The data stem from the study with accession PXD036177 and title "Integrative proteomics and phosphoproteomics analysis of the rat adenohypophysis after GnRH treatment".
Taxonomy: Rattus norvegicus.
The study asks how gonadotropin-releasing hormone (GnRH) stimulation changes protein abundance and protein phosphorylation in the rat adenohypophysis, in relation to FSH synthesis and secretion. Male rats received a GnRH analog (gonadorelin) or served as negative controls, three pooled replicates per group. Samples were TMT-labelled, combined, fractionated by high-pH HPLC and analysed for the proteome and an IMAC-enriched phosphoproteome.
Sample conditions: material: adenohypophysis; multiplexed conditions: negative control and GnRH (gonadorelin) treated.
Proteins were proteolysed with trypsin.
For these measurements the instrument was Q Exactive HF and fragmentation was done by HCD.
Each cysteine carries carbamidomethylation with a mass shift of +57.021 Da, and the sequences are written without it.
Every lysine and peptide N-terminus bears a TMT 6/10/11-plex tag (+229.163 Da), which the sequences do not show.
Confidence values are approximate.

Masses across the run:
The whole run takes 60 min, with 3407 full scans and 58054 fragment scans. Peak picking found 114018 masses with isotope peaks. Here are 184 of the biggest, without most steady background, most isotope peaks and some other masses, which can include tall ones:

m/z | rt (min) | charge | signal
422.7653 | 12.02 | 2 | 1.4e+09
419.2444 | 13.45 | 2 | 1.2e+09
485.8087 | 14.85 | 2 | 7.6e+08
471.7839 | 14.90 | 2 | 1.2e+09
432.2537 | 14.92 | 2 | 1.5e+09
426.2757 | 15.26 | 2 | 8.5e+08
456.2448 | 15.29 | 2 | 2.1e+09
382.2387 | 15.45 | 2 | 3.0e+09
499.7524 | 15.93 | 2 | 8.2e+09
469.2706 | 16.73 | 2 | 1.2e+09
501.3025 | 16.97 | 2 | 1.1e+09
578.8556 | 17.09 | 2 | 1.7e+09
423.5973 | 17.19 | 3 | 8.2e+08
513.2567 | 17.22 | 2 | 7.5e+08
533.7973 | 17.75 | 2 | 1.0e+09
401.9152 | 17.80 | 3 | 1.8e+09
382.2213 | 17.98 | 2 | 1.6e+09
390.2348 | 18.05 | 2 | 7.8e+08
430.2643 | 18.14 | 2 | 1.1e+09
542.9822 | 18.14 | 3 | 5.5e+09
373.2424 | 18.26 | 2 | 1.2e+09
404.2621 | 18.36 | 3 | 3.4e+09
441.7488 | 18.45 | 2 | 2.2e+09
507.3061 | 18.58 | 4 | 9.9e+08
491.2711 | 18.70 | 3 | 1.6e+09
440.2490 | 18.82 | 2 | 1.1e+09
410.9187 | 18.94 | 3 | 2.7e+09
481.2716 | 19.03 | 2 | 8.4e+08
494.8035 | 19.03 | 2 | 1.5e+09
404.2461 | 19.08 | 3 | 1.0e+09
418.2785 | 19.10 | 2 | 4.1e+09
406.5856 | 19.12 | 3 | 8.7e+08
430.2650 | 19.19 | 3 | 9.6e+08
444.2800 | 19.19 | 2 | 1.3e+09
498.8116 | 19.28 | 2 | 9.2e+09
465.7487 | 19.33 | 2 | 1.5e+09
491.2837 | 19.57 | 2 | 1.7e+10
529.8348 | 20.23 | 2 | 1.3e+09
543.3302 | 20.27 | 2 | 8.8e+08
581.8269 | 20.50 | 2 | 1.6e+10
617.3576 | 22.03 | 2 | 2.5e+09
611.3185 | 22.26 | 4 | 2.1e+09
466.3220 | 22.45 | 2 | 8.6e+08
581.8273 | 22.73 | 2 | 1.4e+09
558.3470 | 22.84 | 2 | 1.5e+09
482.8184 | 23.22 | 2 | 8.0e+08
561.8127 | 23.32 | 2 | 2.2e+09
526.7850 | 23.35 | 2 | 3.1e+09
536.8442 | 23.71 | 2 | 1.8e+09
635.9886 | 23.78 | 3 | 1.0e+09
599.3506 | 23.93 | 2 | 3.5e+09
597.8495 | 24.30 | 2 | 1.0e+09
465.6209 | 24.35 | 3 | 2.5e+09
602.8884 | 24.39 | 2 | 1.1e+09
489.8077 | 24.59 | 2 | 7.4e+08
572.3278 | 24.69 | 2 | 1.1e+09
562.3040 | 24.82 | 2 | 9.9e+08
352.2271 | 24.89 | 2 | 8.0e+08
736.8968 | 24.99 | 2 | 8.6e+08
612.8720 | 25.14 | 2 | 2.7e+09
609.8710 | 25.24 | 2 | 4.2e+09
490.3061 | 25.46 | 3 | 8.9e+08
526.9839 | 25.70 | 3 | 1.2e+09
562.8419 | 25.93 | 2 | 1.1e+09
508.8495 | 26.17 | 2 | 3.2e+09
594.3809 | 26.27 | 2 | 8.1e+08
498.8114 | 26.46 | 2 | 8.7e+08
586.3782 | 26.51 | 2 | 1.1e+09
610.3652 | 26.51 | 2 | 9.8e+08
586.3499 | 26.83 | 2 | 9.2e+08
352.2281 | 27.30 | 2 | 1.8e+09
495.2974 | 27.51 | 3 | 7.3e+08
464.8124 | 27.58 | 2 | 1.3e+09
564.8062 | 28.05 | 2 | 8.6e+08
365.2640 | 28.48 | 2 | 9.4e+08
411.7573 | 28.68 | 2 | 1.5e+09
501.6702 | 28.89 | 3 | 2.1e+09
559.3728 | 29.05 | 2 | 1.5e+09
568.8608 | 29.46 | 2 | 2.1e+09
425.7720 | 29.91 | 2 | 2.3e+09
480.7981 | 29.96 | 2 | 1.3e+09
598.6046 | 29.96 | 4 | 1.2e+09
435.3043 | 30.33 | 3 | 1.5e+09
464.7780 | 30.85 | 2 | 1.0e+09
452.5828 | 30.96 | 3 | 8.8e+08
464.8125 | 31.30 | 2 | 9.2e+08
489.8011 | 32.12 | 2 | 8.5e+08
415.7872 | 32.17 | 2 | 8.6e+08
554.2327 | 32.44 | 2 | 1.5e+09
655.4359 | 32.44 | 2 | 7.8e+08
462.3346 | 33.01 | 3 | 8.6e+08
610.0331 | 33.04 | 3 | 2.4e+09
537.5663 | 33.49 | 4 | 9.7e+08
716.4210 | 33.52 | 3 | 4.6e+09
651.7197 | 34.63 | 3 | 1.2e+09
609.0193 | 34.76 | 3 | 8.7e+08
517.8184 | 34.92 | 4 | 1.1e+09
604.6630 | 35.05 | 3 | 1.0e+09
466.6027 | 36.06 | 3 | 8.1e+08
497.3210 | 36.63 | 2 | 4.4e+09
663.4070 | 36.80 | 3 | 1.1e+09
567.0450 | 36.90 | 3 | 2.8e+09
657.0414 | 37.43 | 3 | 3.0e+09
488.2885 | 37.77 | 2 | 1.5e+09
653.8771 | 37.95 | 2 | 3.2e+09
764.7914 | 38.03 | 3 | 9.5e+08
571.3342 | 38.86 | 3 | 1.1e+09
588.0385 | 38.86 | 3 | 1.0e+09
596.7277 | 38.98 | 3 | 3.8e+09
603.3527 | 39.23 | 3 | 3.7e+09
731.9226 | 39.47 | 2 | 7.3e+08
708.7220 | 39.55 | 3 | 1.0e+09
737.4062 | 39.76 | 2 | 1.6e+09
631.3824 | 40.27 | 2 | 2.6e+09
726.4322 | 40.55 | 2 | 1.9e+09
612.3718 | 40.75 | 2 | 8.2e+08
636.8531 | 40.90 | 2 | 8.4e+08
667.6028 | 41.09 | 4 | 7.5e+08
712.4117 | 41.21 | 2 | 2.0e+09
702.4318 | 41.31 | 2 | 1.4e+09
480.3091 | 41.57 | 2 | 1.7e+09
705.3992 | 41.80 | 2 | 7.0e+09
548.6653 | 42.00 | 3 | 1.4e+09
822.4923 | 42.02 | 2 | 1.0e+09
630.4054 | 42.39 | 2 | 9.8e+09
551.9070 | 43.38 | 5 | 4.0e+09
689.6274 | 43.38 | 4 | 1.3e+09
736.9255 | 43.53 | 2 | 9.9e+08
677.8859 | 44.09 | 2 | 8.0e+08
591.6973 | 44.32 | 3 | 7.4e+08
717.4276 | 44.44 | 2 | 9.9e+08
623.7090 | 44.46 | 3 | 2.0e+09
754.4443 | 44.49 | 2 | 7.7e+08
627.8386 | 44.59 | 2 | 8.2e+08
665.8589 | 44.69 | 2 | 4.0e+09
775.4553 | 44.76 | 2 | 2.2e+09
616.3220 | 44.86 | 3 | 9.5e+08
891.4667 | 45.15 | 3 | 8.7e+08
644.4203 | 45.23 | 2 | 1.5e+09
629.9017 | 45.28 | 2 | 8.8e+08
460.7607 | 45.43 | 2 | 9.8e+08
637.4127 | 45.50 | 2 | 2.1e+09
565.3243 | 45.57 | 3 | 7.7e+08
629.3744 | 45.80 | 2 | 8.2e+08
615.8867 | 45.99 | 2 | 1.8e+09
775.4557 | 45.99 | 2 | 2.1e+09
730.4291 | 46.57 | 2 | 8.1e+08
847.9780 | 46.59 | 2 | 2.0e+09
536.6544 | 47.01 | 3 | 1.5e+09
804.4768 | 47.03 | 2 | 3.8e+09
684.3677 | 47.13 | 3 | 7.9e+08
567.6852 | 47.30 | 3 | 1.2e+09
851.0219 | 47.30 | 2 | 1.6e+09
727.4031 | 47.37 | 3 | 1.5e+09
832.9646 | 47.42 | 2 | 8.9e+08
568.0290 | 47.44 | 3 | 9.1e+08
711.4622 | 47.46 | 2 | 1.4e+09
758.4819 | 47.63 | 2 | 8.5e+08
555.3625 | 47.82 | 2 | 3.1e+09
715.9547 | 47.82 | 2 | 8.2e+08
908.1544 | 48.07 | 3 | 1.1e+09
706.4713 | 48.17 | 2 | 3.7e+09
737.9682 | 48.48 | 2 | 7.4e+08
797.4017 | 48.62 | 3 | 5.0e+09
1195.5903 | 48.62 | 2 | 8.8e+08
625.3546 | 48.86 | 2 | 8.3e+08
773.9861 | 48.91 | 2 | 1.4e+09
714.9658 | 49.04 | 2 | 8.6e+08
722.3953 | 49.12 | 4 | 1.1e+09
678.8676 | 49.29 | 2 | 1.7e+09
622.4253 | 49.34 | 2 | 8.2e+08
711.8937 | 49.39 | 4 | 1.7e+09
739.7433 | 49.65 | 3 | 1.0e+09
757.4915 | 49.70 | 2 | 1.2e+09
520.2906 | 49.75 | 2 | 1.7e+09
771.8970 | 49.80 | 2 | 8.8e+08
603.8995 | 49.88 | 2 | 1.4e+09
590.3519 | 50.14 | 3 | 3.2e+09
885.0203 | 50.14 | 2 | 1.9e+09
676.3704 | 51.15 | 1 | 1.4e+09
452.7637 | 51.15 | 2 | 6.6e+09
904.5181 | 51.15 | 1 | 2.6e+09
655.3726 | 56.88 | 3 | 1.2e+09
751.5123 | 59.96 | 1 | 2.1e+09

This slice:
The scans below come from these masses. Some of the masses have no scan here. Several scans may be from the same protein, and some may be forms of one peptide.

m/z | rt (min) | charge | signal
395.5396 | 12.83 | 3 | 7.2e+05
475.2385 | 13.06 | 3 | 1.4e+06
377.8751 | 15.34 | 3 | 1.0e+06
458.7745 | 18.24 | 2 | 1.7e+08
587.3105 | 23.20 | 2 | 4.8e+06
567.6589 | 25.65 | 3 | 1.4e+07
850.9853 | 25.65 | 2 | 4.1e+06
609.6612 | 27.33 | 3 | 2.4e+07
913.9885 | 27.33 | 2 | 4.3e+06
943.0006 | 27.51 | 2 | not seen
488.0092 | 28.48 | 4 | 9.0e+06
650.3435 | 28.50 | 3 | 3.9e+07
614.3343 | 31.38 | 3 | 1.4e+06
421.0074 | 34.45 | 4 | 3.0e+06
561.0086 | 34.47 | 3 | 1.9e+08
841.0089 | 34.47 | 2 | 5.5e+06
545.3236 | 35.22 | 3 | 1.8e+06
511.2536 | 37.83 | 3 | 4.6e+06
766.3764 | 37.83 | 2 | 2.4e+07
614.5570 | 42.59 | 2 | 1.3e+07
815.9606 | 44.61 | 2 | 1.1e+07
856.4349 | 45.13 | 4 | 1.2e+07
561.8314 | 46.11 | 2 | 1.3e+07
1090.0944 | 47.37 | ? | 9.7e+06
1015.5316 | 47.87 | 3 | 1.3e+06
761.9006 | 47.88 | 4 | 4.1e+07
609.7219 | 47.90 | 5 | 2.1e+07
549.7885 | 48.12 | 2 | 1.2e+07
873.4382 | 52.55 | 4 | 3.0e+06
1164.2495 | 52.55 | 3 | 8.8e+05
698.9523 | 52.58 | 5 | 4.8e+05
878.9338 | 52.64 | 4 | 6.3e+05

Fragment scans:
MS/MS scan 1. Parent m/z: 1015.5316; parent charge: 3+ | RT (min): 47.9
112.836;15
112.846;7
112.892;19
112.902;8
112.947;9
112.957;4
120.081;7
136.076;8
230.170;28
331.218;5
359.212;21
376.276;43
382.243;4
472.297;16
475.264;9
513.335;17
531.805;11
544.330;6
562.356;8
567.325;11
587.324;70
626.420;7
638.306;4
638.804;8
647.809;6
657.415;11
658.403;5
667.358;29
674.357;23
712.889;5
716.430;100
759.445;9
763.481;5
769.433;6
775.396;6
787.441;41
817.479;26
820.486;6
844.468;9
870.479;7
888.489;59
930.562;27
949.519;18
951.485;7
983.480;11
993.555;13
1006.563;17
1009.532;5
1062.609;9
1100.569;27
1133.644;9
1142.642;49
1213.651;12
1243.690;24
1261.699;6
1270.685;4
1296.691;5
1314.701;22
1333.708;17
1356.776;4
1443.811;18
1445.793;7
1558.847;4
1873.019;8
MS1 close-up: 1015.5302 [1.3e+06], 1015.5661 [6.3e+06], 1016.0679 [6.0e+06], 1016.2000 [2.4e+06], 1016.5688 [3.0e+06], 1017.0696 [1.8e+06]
Peak identities: 136.076 = Imm-Y, 230.170 = intact tag, 331.218 = b1, 376.276 = y1, 382.243 = y4^2+, 513.335 = y2, 544.330 = b3, 626.420 = y3, 657.415 = b4, 667.358 = y9^2+, 763.481 = y4, 775.396 = y11^2+, 820.486 = b5, 949.519 = b6, 983.480 = y15-17^2+, 1009.532 = prec-18^3+, 1062.609 = b7, 1133.644 = b8, 1243.690 = b9-18, 1261.699 = b9, 1333.708 = y9
Putative IDs:
- TNVLYELAQYASEPSEQEHLHK 0.99
Looks chimeric with: ELDSITPDITPGWK, charge 2, m/z 1015.57; its peaks: 472.297 = b2, 562.356 = y2, 587.324 = b3, 674.357 = b4, 716.430 = y4, 787.441 = b5, 817.479 = y5, 888.489 = b6, 930.562 = y6, 1100.569 = b8, 1142.642 = y8, 1213.651 = b9, 1314.701 = b10, 1356.776 = y10, 1443.811 = y11

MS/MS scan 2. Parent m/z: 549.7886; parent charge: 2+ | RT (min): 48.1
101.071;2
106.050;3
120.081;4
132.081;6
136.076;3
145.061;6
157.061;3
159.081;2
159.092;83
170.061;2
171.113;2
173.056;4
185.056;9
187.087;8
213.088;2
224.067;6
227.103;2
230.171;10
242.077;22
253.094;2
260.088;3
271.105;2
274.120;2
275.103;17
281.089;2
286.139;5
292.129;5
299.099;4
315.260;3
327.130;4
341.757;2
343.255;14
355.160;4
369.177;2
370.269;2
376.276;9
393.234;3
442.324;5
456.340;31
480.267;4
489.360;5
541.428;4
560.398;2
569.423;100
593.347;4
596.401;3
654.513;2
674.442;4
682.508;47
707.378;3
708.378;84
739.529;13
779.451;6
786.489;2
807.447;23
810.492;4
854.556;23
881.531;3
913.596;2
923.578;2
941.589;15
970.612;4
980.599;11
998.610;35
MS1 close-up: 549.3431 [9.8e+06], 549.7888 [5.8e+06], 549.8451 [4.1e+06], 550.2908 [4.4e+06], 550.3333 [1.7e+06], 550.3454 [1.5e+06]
Peak identities: 106.050 = y1, 136.076 = Imm-Y, 159.092 = Imm-W, 230.171 = intact tag, 274.120 = y2-18, 292.129 = y2, 393.234 = b1, 480.267 = b2, 593.347 = b3, 708.378 = b4, 779.451 = a5, 807.447 = b5
Putative IDs:
- YSLDVWS 0.99

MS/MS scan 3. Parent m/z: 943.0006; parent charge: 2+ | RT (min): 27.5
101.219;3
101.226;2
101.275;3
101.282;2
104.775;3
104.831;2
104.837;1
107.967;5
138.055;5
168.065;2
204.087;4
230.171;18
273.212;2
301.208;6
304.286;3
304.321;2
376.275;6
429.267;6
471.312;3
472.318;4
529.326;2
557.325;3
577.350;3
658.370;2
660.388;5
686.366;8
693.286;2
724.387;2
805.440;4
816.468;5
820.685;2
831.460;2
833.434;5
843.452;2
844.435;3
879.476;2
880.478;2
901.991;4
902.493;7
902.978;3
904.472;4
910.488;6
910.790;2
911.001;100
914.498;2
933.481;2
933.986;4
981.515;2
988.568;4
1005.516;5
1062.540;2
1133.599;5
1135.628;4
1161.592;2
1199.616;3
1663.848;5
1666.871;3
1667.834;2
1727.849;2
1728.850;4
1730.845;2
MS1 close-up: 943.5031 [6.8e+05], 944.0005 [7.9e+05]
Peak identities: 230.171 = intact tag, 273.212 = a1, 301.208 = b1, 376.275 = y1, 429.267 = b2, 529.326 = a3, 557.325 = b3, 577.350 = y3, 658.370 = a4, 660.388 = y4-64, 686.366 = b4, 724.387 = y4, 805.440 = y5-18, 833.434 = b5, 880.478 = y6, 904.472 = b6, 911.001 = prec-64^2+, 933.986 = prec-18^2+, 981.515 = y7, 988.568 = y8-64, 1005.516 = b7, 1062.540 = b8, 1135.628 = y9-64, 1161.592 = b9, 1199.616 = y9
Putative IDs:
- AQQEFATGVM(ox)SNK 0.99

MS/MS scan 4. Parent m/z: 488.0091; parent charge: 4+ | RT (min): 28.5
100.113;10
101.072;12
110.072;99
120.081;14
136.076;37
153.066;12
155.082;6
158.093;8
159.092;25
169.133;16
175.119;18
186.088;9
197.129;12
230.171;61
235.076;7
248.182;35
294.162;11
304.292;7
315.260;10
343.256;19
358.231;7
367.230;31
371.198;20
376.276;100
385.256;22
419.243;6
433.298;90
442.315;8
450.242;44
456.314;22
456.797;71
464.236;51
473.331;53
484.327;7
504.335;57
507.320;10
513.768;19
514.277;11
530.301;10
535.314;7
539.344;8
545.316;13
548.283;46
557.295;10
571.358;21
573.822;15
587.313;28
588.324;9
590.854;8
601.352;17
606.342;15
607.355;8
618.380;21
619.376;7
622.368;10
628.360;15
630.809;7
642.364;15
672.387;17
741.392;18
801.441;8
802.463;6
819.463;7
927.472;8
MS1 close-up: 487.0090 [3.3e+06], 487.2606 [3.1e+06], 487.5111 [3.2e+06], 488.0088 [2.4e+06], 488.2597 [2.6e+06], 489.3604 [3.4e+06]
Peak identities: 110.072 = Imm-H, 136.076 = Imm-Y, 155.082 = internal GP, 158.093 = internal AN-28, 159.092 = Imm-W, 186.088 = internal AN, 230.171 = intact tag, 235.076 = internal SM(ox), 294.162 = b3^2+, 367.230 = b1, 371.198 = b5^2+, 376.276 = y1, 433.298 = y2, 464.236 = b6^2+, 504.335 = y3, 513.768 = b7^2+, 530.301 = b2, 548.283 = b8-18^2+, 557.295 = b8^2+, 587.313 = b3, 601.352 = y4-17, 618.380 = y4, 630.809 = b9^2+, 672.387 = y5-17, 741.392 = b5, 927.472 = b6
Putative IDs:
- HYGPGWVSM(ox)ANAGK 0.99

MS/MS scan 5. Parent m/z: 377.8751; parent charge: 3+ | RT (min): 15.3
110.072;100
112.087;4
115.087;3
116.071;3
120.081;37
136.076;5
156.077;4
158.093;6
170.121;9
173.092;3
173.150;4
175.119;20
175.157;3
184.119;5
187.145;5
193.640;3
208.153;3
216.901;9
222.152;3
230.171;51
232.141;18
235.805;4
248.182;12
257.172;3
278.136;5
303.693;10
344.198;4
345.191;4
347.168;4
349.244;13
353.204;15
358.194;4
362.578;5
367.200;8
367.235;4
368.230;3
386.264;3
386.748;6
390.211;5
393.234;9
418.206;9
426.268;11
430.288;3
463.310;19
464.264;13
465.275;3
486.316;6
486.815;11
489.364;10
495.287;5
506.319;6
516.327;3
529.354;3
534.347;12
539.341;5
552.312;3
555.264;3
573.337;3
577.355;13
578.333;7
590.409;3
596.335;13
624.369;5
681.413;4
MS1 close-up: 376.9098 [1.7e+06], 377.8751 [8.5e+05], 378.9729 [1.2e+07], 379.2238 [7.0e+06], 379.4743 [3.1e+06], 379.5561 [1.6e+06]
Peak identities: 110.072 = Imm-H, 112.087 = Imm-R-17, 136.076 = Imm-Y, 158.093 = y1-17, 175.119 = y1, 230.171 = intact tag, 232.141 = y2, 278.136 = y5^2+, 347.168 = y3, 393.234 = b1, 418.206 = y4, 555.264 = y5, 577.355 = b3
Putative IDs:
- YALHADGR 0.99

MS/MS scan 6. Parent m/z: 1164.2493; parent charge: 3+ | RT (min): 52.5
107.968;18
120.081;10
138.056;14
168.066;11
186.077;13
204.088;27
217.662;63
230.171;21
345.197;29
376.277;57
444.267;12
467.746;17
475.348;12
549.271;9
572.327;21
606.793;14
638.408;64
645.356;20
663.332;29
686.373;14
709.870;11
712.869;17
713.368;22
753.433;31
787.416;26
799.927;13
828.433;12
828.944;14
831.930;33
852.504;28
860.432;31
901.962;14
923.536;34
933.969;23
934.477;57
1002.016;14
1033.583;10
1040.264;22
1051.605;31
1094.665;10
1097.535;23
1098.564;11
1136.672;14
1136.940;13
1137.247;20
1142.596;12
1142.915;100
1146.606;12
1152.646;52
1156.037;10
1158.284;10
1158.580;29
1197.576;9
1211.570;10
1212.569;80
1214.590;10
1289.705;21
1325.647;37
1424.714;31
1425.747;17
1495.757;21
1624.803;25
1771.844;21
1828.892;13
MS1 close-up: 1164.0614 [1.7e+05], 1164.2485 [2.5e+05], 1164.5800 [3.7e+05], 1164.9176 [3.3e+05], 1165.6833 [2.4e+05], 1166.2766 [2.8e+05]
Peak identities: 120.081 = Imm-F, 230.171 = intact tag, 345.197 = b1, 376.277 = y1, 444.267 = b2, 475.348 = y2, 572.327 = b3, 638.408 = y3, 645.356 = y9^2+, 686.373 = b4, 709.870 = y10^2+, 753.433 = y4, 787.416 = b5, 799.927 = y12-64^2+, 828.433 = y13-64^2+, 831.930 = y12^2+, 852.504 = y5, 860.432 = y13^2+, 901.962 = y14-64^2+, 923.536 = y6, 933.969 = y14^2+, 934.477 = b6, 1033.583 = y7-18, 1051.605 = y7, 1097.535 = b7, 1142.915 = prec-64^3+, 1152.646 = y8, 1158.580 = prec-17^3+, 1197.576 = y19^2+, 1211.570 = b19-18^2+, 1212.569 = b8, 1289.705 = y9, 1325.647 = b9, 1424.714 = b10, 1495.757 = b11, 1624.803 = b12, 1771.844 = b13, 1828.892 = b14
Putative IDs:
- DVQNTFYDIVAEFGPM(ox)EHTQAVDYVK 0.99

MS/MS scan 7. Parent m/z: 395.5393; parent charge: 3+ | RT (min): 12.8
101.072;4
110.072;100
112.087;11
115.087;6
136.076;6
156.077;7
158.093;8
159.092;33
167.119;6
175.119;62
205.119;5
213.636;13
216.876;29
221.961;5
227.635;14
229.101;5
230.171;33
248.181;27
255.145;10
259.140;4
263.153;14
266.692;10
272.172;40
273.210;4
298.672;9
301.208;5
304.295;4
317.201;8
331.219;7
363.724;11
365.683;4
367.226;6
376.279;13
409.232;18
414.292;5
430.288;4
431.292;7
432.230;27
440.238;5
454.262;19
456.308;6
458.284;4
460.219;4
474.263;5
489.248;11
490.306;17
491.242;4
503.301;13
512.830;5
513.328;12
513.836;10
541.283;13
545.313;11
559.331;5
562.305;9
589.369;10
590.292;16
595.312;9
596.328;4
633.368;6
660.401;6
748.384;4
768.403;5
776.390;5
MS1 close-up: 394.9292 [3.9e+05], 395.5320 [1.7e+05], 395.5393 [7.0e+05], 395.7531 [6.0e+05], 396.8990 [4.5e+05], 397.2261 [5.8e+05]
Peak identities: 110.072 = Imm-H, 112.087 = Imm-R-17, 158.093 = y1-17, 159.092 = Imm-W, 175.119 = y1, 205.119 = y3^2+, 230.171 = intact tag, 255.145 = y2-17, 272.172 = y2, 317.201 = b1, 409.232 = y3, 432.230 = b2, 489.248 = b3, 562.305 = a4, 590.292 = b4, 595.312 = y4, 748.384 = a5, 776.390 = b5
Putative IDs:
- SDGTWHPR 0.99

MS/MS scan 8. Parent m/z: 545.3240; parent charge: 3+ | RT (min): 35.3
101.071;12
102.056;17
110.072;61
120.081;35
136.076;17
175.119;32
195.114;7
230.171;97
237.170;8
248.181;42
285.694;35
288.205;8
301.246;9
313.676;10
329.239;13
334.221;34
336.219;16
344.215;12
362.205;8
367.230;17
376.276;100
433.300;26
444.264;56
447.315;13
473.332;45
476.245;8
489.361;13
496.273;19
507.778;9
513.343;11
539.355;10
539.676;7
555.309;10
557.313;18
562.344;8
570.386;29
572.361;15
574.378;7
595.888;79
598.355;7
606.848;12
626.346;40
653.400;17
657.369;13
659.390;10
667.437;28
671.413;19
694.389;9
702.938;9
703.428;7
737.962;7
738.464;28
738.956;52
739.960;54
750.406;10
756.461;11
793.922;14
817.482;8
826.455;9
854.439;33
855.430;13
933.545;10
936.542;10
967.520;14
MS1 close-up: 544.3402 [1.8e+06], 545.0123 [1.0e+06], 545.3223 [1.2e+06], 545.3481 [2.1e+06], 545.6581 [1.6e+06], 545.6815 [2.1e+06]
Peak identities: 230.171 = intact tag, 237.170 = y2^2+, 285.694 = y3^2+, 334.221 = y4^2+, 344.215 = b1, 376.276 = y1, 473.332 = y2, 555.309 = b3, 570.386 = y3, 598.355 = a4, 626.346 = b4, 667.437 = y4, 817.482 = prec^2+, 854.439 = b6, 967.520 = b7
Putative IDs:
- NPNAPMLPPPK 0.99

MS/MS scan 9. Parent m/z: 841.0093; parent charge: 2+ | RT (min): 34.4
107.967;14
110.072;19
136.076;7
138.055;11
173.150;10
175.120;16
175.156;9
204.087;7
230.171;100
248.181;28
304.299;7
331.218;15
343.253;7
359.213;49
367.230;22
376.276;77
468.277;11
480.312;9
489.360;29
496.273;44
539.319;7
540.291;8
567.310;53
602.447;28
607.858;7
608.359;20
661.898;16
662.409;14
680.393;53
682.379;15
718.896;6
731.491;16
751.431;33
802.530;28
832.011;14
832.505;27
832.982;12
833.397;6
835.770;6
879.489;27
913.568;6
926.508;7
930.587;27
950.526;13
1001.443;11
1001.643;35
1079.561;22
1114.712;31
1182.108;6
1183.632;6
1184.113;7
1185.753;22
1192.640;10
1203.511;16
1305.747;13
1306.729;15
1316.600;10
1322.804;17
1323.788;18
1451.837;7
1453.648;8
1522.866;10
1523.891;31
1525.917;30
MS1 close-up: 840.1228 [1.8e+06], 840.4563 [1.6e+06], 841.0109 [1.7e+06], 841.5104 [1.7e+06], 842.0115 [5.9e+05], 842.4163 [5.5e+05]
Peak identities: 110.072 = Imm-H, 230.171 = intact tag, 331.218 = a1, 359.213 = b1, 376.276 = y1, 468.277 = a2, 489.360 = y2, 496.273 = b2, 539.319 = a3, 540.291 = b8^2+, 567.310 = b3, 602.447 = y3, 661.898 = y10^2+, 680.393 = b4, 731.491 = y4, 751.431 = b5, 802.530 = y5, 832.011 = prec-18^2+, 832.505 = prec-17^2+, 879.489 = b6, 913.568 = y6-17, 930.587 = y6, 950.526 = b7, 1079.561 = b8, 1114.712 = y8, 1185.753 = y9, 1192.640 = b9, 1305.747 = b10, 1322.804 = y10
Putative IDs:
- EHALAQAELLK 0.99

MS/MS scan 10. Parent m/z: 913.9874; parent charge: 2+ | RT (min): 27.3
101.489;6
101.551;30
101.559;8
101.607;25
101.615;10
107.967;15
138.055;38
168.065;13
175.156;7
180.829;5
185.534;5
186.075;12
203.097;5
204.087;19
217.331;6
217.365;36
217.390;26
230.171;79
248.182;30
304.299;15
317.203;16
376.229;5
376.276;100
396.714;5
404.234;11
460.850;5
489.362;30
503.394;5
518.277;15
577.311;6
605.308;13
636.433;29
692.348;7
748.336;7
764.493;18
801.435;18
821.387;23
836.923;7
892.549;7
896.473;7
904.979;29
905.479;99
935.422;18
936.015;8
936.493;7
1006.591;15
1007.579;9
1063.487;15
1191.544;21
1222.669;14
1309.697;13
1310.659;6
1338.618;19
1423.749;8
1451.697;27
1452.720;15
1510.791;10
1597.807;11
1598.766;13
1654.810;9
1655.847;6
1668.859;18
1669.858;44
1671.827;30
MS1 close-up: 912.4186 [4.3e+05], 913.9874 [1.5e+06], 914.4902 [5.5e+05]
Peak identities: 230.171 = intact tag, 317.203 = b1, 376.276 = y1, 404.234 = b2, 489.362 = y2, 518.277 = b3, 605.308 = b4, 636.433 = y3, 692.348 = b5, 764.493 = y4, 821.387 = b6, 892.549 = y5, 904.979 = prec-18^2+, 905.479 = prec-17^2+, 935.422 = b7, 1006.591 = y6, 1063.487 = b8, 1191.544 = b9, 1222.669 = y8, 1309.697 = y9, 1338.618 = b10, 1423.749 = y10, 1451.697 = b11, 1510.791 = y11
Putative IDs:
- SSNSSENQQFLK 0.99

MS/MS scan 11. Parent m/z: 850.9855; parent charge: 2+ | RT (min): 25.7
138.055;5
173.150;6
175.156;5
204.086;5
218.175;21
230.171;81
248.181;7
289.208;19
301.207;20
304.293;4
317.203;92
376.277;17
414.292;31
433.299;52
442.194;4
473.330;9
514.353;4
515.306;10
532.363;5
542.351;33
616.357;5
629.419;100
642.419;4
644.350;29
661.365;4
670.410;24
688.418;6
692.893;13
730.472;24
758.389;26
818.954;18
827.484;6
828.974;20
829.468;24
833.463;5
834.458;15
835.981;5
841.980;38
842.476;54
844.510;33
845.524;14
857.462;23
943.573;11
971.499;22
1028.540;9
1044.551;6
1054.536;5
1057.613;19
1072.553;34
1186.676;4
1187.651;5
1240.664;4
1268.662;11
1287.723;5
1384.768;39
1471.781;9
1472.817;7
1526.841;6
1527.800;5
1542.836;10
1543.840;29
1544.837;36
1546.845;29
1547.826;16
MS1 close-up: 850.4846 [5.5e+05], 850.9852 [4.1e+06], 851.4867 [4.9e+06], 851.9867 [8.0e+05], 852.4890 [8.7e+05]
Peak identities: 230.171 = intact tag, 289.208 = a1, 317.203 = b1, 376.277 = y1, 433.299 = y2, 442.194 = internal PTEN, 514.353 = y3-18, 515.306 = b3, 532.363 = y3, 616.357 = a4, 629.419 = y4, 644.350 = b4, 692.893 = y11^2+, 730.472 = y5, 758.389 = b5, 827.484 = y6-17, 829.468 = a6, 841.980 = prec-18^2+, 842.476 = prec-17^2+, 844.510 = y6, 857.462 = b6, 943.573 = y7, 971.499 = b7, 1044.551 = a8, 1054.536 = b8-18, 1057.613 = y8, 1072.553 = b8, 1186.676 = y9, 1268.662 = b10, 1287.723 = y10, 1384.768 = y11
Putative IDs:
- SPTENVNTPVGK 0.99

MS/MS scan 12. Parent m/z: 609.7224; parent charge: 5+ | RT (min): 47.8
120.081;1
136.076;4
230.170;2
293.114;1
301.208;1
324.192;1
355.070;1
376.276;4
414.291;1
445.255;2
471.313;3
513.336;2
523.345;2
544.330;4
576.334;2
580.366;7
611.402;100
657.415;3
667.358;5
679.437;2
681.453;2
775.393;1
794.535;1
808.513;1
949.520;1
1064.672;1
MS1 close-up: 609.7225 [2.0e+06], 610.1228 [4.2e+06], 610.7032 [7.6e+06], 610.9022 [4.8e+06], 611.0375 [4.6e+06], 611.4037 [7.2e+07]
The same neutral mass as scan 1, in a different charge state and at about the same time. The peaks in common include scan 1's b3, b4, b6, y1, y2, y9^2+ and y11^2+.
Peak identities: 136.076 = Imm-Y, 230.170 = intact tag, 376.276 = y1, 513.336 = y2, 544.330 = b3, 657.415 = b4, 667.358 = y9^2+, 775.393 = y11^2+, 949.520 = b6
Putative IDs:
- TNVLYELAQYASEPSEQEHLHK 0.90

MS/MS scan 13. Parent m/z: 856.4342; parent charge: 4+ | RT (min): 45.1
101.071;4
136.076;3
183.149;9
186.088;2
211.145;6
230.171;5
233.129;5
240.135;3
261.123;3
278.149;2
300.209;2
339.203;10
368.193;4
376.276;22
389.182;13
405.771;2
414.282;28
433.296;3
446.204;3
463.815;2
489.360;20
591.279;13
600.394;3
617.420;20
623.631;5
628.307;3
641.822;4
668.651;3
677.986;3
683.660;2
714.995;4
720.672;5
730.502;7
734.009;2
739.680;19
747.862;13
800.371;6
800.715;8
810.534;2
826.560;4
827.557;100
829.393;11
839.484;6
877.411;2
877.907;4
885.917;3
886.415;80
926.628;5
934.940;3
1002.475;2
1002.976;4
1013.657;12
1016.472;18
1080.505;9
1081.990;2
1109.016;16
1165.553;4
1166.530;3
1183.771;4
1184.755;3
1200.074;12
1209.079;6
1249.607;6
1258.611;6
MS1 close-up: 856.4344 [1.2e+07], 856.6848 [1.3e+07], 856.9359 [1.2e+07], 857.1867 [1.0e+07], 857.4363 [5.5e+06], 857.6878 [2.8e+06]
Peak identities: no ion series assigned
Putative IDs: no reliable match

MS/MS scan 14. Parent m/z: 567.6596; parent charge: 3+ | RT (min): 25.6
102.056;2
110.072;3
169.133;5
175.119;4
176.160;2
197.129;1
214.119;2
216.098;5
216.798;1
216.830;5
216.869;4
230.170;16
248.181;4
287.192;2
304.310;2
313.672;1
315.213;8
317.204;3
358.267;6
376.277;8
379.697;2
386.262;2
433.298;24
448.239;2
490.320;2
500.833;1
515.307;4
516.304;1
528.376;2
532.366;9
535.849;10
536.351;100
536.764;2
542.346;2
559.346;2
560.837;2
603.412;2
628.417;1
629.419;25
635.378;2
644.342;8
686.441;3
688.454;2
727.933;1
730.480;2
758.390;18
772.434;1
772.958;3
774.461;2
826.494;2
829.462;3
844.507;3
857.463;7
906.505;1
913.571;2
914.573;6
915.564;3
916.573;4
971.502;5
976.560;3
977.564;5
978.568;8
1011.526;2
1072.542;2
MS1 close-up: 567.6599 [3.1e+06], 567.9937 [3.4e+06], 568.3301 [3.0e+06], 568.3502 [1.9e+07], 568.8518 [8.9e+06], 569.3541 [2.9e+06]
Same neutral mass as scan 11, at another charge and at about the same time. Recurring here: scan 11's b6, b7, b8, y1, y2, y3, y4 and y6.
Peak identities: 102.056 = Imm-E, 230.170 = intact tag, 315.213 = y4^2+, 317.204 = b1, 358.267 = y1-18, 376.277 = y1, 386.262 = a2, 433.298 = y2, 515.307 = b3, 532.366 = y3, 629.419 = y4, 644.342 = b4, 758.390 = b5, 826.494 = y6-18, 829.462 = a6, 844.507 = y6, 857.463 = b6, 971.502 = b7, 1072.542 = b8
Putative IDs:
- SPTENVNTPVGK 0.99

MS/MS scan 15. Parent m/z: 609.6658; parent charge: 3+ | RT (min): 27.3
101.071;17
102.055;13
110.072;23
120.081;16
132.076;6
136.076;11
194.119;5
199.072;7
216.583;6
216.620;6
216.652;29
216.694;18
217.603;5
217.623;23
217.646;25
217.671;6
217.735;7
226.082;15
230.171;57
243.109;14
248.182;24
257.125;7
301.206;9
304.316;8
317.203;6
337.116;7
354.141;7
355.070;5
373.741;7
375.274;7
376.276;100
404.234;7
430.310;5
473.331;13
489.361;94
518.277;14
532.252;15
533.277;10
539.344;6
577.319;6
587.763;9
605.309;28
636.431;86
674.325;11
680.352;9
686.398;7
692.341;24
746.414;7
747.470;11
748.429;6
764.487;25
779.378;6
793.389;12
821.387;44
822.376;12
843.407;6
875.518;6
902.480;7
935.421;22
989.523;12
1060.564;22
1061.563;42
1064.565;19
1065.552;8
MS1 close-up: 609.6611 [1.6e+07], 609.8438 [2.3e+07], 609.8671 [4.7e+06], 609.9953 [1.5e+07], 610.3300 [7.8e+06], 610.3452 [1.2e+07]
The same neutral mass as scan 10, at another charge and at about the same time. Shared peaks include scan 10's b4, b5, b6, b7, y1, y2, y3 and y4.
Peak identities: 101.071 = Imm-Q, 102.055 = Imm-E, 120.081 = Imm-F, 230.171 = intact tag, 243.109 = internal NQ, 257.125 = internal QQ, 317.203 = b1, 376.276 = y1, 404.234 = b2, 489.361 = y2, 518.277 = b3, 577.319 = a4, 605.309 = b4, 636.431 = y3, 674.325 = b5-18, 692.341 = b5, 764.487 = y4, 793.389 = a6, 821.387 = b6, 875.518 = y5-17, 935.421 = b7
Putative IDs:
- SSNSSENQQFLK 0.90

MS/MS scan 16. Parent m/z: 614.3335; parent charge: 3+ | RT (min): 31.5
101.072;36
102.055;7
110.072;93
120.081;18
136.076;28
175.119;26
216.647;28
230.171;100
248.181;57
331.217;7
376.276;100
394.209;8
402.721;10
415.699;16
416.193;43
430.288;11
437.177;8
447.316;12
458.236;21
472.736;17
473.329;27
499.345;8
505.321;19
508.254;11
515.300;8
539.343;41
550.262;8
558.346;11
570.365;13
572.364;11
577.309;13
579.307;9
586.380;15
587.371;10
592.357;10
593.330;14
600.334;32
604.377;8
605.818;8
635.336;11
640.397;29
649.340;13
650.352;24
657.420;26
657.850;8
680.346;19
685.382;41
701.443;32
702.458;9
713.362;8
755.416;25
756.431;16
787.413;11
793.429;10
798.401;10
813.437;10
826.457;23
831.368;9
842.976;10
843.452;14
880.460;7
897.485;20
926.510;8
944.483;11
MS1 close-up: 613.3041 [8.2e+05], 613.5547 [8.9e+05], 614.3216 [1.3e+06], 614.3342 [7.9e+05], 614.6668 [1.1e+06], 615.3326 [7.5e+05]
Peak identities: 101.072 = Imm-Q, 110.072 = Imm-H, 136.076 = Imm-Y, 175.119 = y1, 230.171 = intact tag, 394.209 = b4^2+, 458.236 = b5^2+, 579.307 = b2, 650.352 = b3, 685.382 = y5, 713.362 = y11^2+, 787.413 = b4, 813.437 = y6, 926.510 = y7
Putative IDs:
- WYAHQLQPIHYR 0.99

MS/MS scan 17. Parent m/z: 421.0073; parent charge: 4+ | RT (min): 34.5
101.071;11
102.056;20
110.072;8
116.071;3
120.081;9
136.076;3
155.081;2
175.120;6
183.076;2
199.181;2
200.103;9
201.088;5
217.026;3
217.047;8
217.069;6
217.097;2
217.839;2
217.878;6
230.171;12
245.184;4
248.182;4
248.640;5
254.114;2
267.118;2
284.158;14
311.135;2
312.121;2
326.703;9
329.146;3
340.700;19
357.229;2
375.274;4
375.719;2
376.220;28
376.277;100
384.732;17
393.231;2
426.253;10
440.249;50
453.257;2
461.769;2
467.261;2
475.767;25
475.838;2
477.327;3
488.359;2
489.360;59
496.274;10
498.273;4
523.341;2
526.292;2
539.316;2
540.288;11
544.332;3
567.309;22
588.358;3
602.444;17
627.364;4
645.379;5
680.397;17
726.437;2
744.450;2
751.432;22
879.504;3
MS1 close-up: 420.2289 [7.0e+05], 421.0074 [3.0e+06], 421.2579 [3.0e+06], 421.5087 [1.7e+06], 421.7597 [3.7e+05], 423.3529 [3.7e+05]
Same neutral mass as scan 9, in a different charge state and at about the same time. Shared peaks include scan 9's b2, b3, b4, b5, b8^2+, y1, y2 and y3.
Peak identities: 101.071 = Imm-Q, 102.056 = Imm-E, 110.072 = Imm-H, 183.076 = internal AE-18, 200.103 = internal AQ, 201.088 = internal AE, 230.171 = intact tag, 245.184 = y2^2+, 248.640 = b2^2+, 284.158 = b3^2+, 311.135 = internal QAE-18, 329.146 = internal QAE, 340.700 = b4^2+, 376.220 = b5^2+, 376.277 = y1, 440.249 = b6^2+, 475.767 = b7^2+, 489.360 = y2, 496.274 = b2, 539.316 = a3, 540.288 = b8^2+, 567.309 = b3, 602.444 = y3, 680.397 = b4, 751.432 = b5
Putative IDs:
- EHALAQAELLK 0.99

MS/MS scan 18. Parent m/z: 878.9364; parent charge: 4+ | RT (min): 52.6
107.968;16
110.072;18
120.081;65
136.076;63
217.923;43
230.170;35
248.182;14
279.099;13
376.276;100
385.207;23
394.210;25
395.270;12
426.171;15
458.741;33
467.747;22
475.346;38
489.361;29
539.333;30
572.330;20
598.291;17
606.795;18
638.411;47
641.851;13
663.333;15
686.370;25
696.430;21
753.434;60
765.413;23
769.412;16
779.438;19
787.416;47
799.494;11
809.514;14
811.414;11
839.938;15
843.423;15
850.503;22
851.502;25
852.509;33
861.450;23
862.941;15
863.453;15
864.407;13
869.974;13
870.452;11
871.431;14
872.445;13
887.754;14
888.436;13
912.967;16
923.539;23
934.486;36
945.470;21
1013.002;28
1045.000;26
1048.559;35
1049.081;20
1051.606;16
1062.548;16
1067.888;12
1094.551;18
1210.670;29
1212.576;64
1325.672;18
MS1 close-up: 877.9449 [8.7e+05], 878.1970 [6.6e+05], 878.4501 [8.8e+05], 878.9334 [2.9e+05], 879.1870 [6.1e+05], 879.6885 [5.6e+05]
Against scan 6, the neutral mass is about 21.99 Da heavier. Shared peaks include scan 6's b9, y1, y2, y3, y4, y5, y6 and y7. Moved by the same mass, divided by the ion's charge: scan 6's y13^2+ to 871.431.
Peak identities: 110.072 = Imm-H, 120.081 = Imm-F, 136.076 = Imm-Y, 230.170 = intact tag, 279.099 = internal YD, 376.276 = y1, 475.346 = y2, 572.330 = b3, 638.411 = y3, 686.370 = b4, 753.434 = y4, 769.412 = b5-18, 787.416 = b5, 852.509 = y5, 862.941 = prec-64^4+, 871.431 = y13^2+, 923.539 = y6, 934.486 = b6, 1013.002 = y16-64^2+, 1045.000 = y16^2+, 1051.606 = y7, 1094.551 = y17^2+, 1212.576 = b8, 1325.672 = b9
Putative IDs:
- DVQNTFYDIVAEFGPM(ox)EHTQAVDYVK with a sodium ion in place of a proton (+21.982 Da); the site is not settled 0.75
- DVQNTFYDIVAEFGP(ox)MEHTQAVDYVK, carrying a sodium ion in place of a proton (+21.982 Da) at an undetermined site 0.15
Same sequence; the site is what is uncertain.

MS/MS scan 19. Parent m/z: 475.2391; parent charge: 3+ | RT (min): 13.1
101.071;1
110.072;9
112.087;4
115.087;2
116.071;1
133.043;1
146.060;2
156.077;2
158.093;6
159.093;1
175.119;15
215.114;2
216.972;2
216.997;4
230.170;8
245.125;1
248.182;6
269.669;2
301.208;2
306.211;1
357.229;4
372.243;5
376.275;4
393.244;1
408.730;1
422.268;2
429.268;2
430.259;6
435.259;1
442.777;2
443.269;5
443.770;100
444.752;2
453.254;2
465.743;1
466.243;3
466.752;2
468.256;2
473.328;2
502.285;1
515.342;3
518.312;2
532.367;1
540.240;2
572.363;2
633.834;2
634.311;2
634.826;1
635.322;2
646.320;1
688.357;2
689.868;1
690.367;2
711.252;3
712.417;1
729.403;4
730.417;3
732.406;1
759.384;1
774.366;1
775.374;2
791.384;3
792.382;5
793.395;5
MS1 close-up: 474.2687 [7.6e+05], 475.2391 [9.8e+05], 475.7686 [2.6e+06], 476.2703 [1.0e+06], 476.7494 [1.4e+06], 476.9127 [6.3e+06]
Peak identities: 112.087 = Imm-R-17, 133.043 = Imm-C(cam), 158.093 = y1-17, 175.119 = y1, 230.170 = intact tag, 357.229 = b4^2+, 711.252 = y5
Putative IDs:
- RLVDCCSER 0.85
- other 0.15

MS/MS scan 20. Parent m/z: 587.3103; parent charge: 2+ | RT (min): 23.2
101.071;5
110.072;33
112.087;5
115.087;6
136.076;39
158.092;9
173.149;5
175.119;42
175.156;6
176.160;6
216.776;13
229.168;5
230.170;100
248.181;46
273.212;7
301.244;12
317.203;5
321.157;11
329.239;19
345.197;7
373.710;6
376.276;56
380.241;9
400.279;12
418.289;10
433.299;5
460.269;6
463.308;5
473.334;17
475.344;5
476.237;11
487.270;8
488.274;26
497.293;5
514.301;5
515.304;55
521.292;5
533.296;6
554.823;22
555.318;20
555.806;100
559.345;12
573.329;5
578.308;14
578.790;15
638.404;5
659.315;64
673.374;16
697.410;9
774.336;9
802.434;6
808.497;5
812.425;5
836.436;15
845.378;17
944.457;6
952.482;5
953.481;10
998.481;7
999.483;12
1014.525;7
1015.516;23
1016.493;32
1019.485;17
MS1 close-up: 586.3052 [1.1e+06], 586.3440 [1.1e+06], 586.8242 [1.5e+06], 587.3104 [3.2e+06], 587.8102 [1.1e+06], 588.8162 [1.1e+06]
Peak identities: 112.087 = Imm-R-17, 136.076 = Imm-Y, 158.092 = y1-17, 175.119 = y1, 230.170 = intact tag, 301.244 = a1, 321.157 = y2-17, 329.239 = b1, 400.279 = b2, 497.293 = b3-18, 515.304 = b3, 578.308 = prec-18^2+, 578.790 = prec-17^2+, 659.315 = y5, 673.374 = b5, 774.336 = y6, 836.436 = b6, 845.378 = y7
Putative IDs:
- VAN(deam)ASYYR 0.99

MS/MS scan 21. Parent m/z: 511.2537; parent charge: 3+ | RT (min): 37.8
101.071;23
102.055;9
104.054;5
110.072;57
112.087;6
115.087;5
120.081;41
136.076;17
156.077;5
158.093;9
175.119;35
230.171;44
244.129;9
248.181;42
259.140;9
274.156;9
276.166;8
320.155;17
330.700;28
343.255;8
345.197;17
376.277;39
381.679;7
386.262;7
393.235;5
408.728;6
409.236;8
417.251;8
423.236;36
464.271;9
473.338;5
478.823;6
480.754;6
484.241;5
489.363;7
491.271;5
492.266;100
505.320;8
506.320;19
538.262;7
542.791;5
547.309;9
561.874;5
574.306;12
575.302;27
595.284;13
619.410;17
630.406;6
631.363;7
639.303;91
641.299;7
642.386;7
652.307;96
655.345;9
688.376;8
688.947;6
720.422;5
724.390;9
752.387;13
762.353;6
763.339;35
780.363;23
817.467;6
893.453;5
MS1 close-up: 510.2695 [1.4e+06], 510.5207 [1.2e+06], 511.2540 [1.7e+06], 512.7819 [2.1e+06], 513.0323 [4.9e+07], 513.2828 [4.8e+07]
Peak identities: 101.071 = Imm-Q, 104.054 = Imm-M, 112.087 = Imm-R-17, 120.081 = Imm-F, 158.093 = y1-17, 175.119 = y1, 230.171 = intact tag, 259.140 = y2-17, 276.166 = y2, 345.197 = b1, 381.679 = y7-18^2+, 423.236 = y3, 464.271 = a2, 492.266 = b2, 538.262 = y4, 575.302 = b3-64, 595.284 = y5, 639.303 = b3, 652.307 = y6, 724.390 = a4, 752.387 = b4, 762.353 = y7-18, 763.339 = y7-17, 780.363 = y7, 893.453 = y8
Putative IDs:
- DFM(ox)IQGGDFTR 0.99

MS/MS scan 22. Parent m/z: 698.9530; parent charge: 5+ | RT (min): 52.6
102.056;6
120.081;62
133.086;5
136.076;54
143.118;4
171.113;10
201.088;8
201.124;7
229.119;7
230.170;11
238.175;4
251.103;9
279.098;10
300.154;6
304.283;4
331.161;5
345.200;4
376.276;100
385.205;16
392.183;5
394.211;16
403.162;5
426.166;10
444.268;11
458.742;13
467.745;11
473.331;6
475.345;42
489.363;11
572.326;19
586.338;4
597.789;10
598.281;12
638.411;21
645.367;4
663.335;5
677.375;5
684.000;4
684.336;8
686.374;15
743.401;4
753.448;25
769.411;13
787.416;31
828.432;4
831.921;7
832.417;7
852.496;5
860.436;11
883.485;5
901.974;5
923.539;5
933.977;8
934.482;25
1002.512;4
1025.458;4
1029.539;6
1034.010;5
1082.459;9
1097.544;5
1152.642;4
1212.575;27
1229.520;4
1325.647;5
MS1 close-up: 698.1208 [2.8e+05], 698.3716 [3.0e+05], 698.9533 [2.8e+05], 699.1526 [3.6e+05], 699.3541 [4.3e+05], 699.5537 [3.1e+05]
Same neutral mass as scan 6, at another charge and at about the same time. The peaks in common include scan 6's y4, y5, y6, y8, y9^2+, y12^2+, y13^2+ and y14^2+.
Peak identities: 102.056 = Imm-E, 120.081 = Imm-F, 136.076 = Imm-Y, 143.118 = internal VA-28, 171.113 = internal VA, 201.088 = internal AE, 201.124 = internal DI-28, 229.119 = internal DI, 230.170 = intact tag, 238.175 = y2^2+, 251.103 = internal YD-28, 279.098 = internal YD, 300.154 = internal VAE, 345.200 = b1, 376.276 = y1, 392.183 = internal YDI, 426.166 = internal FYD, 444.268 = b2, 475.345 = y2, 572.326 = b3, 638.411 = y3, 645.367 = y9^2+, 686.374 = b4, 753.448 = y4, 769.411 = b5-18, 787.416 = b5, 828.432 = y13-64^2+, 831.921 = y12^2+, 832.417 = y12^2+ isotope, 852.496 = y5, 860.436 = y13^2+, 901.974 = y14-64^2+, 923.539 = y6, 933.977 = y14^2+, 934.482 = b6, 1034.010 = y16^2+, 1097.544 = b7, 1152.642 = y8, 1212.575 = b8, 1325.647 = b9
Putative IDs:
- DVQNTFYDIVAEFGPM(ox)EHTQAVDYVK 0.99

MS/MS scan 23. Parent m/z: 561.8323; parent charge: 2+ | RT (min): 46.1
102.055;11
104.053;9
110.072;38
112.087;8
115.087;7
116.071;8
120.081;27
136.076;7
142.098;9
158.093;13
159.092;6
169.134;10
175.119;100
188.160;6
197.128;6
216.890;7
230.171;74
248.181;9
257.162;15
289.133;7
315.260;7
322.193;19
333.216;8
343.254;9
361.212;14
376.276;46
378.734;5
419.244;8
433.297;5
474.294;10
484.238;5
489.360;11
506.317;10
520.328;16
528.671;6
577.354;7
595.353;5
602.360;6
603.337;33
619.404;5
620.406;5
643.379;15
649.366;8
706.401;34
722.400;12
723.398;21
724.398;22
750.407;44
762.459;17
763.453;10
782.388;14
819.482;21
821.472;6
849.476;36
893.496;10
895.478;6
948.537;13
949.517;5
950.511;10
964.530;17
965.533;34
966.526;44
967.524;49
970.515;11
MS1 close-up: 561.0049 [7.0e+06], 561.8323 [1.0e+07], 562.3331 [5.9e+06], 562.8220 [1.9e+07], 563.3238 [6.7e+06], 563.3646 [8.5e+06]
Peak identities: 102.055 = Imm-E, 104.053 = Imm-M, 112.087 = Imm-R-17, 120.081 = Imm-F, 158.093 = y1-17, 175.119 = y1, 230.171 = intact tag, 257.162 = y2-17, 333.216 = a1, 361.212 = b1, 474.294 = b2, 520.328 = y4, 603.337 = b3, 649.366 = y5, 750.407 = b4, 762.459 = y6, 849.476 = b5, 948.537 = b6
Putative IDs:
- MIEFVVR 0.99

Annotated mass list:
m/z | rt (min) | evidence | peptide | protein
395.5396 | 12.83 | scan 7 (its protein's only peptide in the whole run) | SDGTWHPR | C4bpa (rests on one peptide)
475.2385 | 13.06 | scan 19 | RLVDCCSER | Madd
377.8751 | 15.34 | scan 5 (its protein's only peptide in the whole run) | YALHADGR | Scube1 (rests on one peptide)
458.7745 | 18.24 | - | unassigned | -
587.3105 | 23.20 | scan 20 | VAN(deam)ASYYR | U2surp
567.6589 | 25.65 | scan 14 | SPTENVNTPVGK | Madd
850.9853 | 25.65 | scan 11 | SPTENVNTPVGK | Madd
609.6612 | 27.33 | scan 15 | SSNSSENQQFLK | Madd
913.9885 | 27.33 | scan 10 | SSNSSENQQFLK | Madd
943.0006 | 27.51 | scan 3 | AQQEFATGVM(ox)SNK | Scamp1
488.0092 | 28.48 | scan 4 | HYGPGWVSM(ox)ANAGK | Ppib
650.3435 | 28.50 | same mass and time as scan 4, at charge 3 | HYGPGWVSM(ox)ANAGK | Ppib
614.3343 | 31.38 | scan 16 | WYAHQLQPIHYR | Madd
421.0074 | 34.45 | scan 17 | EHALAQAELLK | Scamp1
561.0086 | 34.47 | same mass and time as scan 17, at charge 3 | EHALAQAELLK | Scamp1
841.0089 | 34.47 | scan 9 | EHALAQAELLK | Scamp1
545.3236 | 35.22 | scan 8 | NPNAPMLPPPK | U2surp
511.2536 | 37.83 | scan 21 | DFM(ox)IQGGDFTR | Ppib
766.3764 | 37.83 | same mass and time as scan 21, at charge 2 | DFM(ox)IQGGDFTR | Ppib
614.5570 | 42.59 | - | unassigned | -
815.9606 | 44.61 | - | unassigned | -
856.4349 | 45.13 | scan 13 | unassigned | -
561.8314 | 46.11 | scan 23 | MIEFVVR | U2surp
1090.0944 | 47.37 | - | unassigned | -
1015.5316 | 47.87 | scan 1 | TNVLYELAQYASEPSEQEHLHK | Por
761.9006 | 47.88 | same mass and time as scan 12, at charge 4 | TNVLYELAQYASEPSEQEHLHK | Por
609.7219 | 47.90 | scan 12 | TNVLYELAQYASEPSEQEHLHK | Por
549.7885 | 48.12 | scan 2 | YSLDVWS | Por
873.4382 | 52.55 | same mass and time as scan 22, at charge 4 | DVQNTFYDIVAEFGPM(ox)EHTQAVDYVK | Por
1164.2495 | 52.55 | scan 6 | DVQNTFYDIVAEFGPM(ox)EHTQAVDYVK | Por
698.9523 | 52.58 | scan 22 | DVQNTFYDIVAEFGPM(ox)EHTQAVDYVK | Por
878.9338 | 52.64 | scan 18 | DVQNTFYDIVAEFGPM(ox)EHTQAVDYVK plus a sodium ion in place of a proton (+21.982 Da), site not determined (site uncertain) | Por

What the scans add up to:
- Scans 1, 2, 6, 12, 18 and 22: 3 peptides of NADPH--cytochrome P450 reductase (Por, P00388). These scans cover residues 383-404, 639-664 and 672-678 of its 678 residues.
- Scans 3, 9 and 17: 2 peptides of Secretory carrier-associated membrane protein 1 (Scamp1, P56603). These scans cover residues 79-89 and 299-311 of its 338 residues.
- Scans 4 and 21: 2 peptides of Peptidyl-prolyl cis-trans isomerase B (Ppib, P24368). These scans cover residues 99-109 and 132-145 of its 216 residues.
- Scans 8, 20 and 23: 3 peptides of U2 snRNP-associated SURP motif-containing protein (U2surp, A0A8I5ZXP5). These scans cover residues 393-403, 434-440 and 609-616 of its 1029 residues.
- Scans 10, 11, 14, 15, 16 and 19: 4 peptides of MAP kinase-activating death domain protein (Madd, O08873). These scans cover residues 197-205, 581-592, 914-925 and 1038-1049 of its 1602 residues.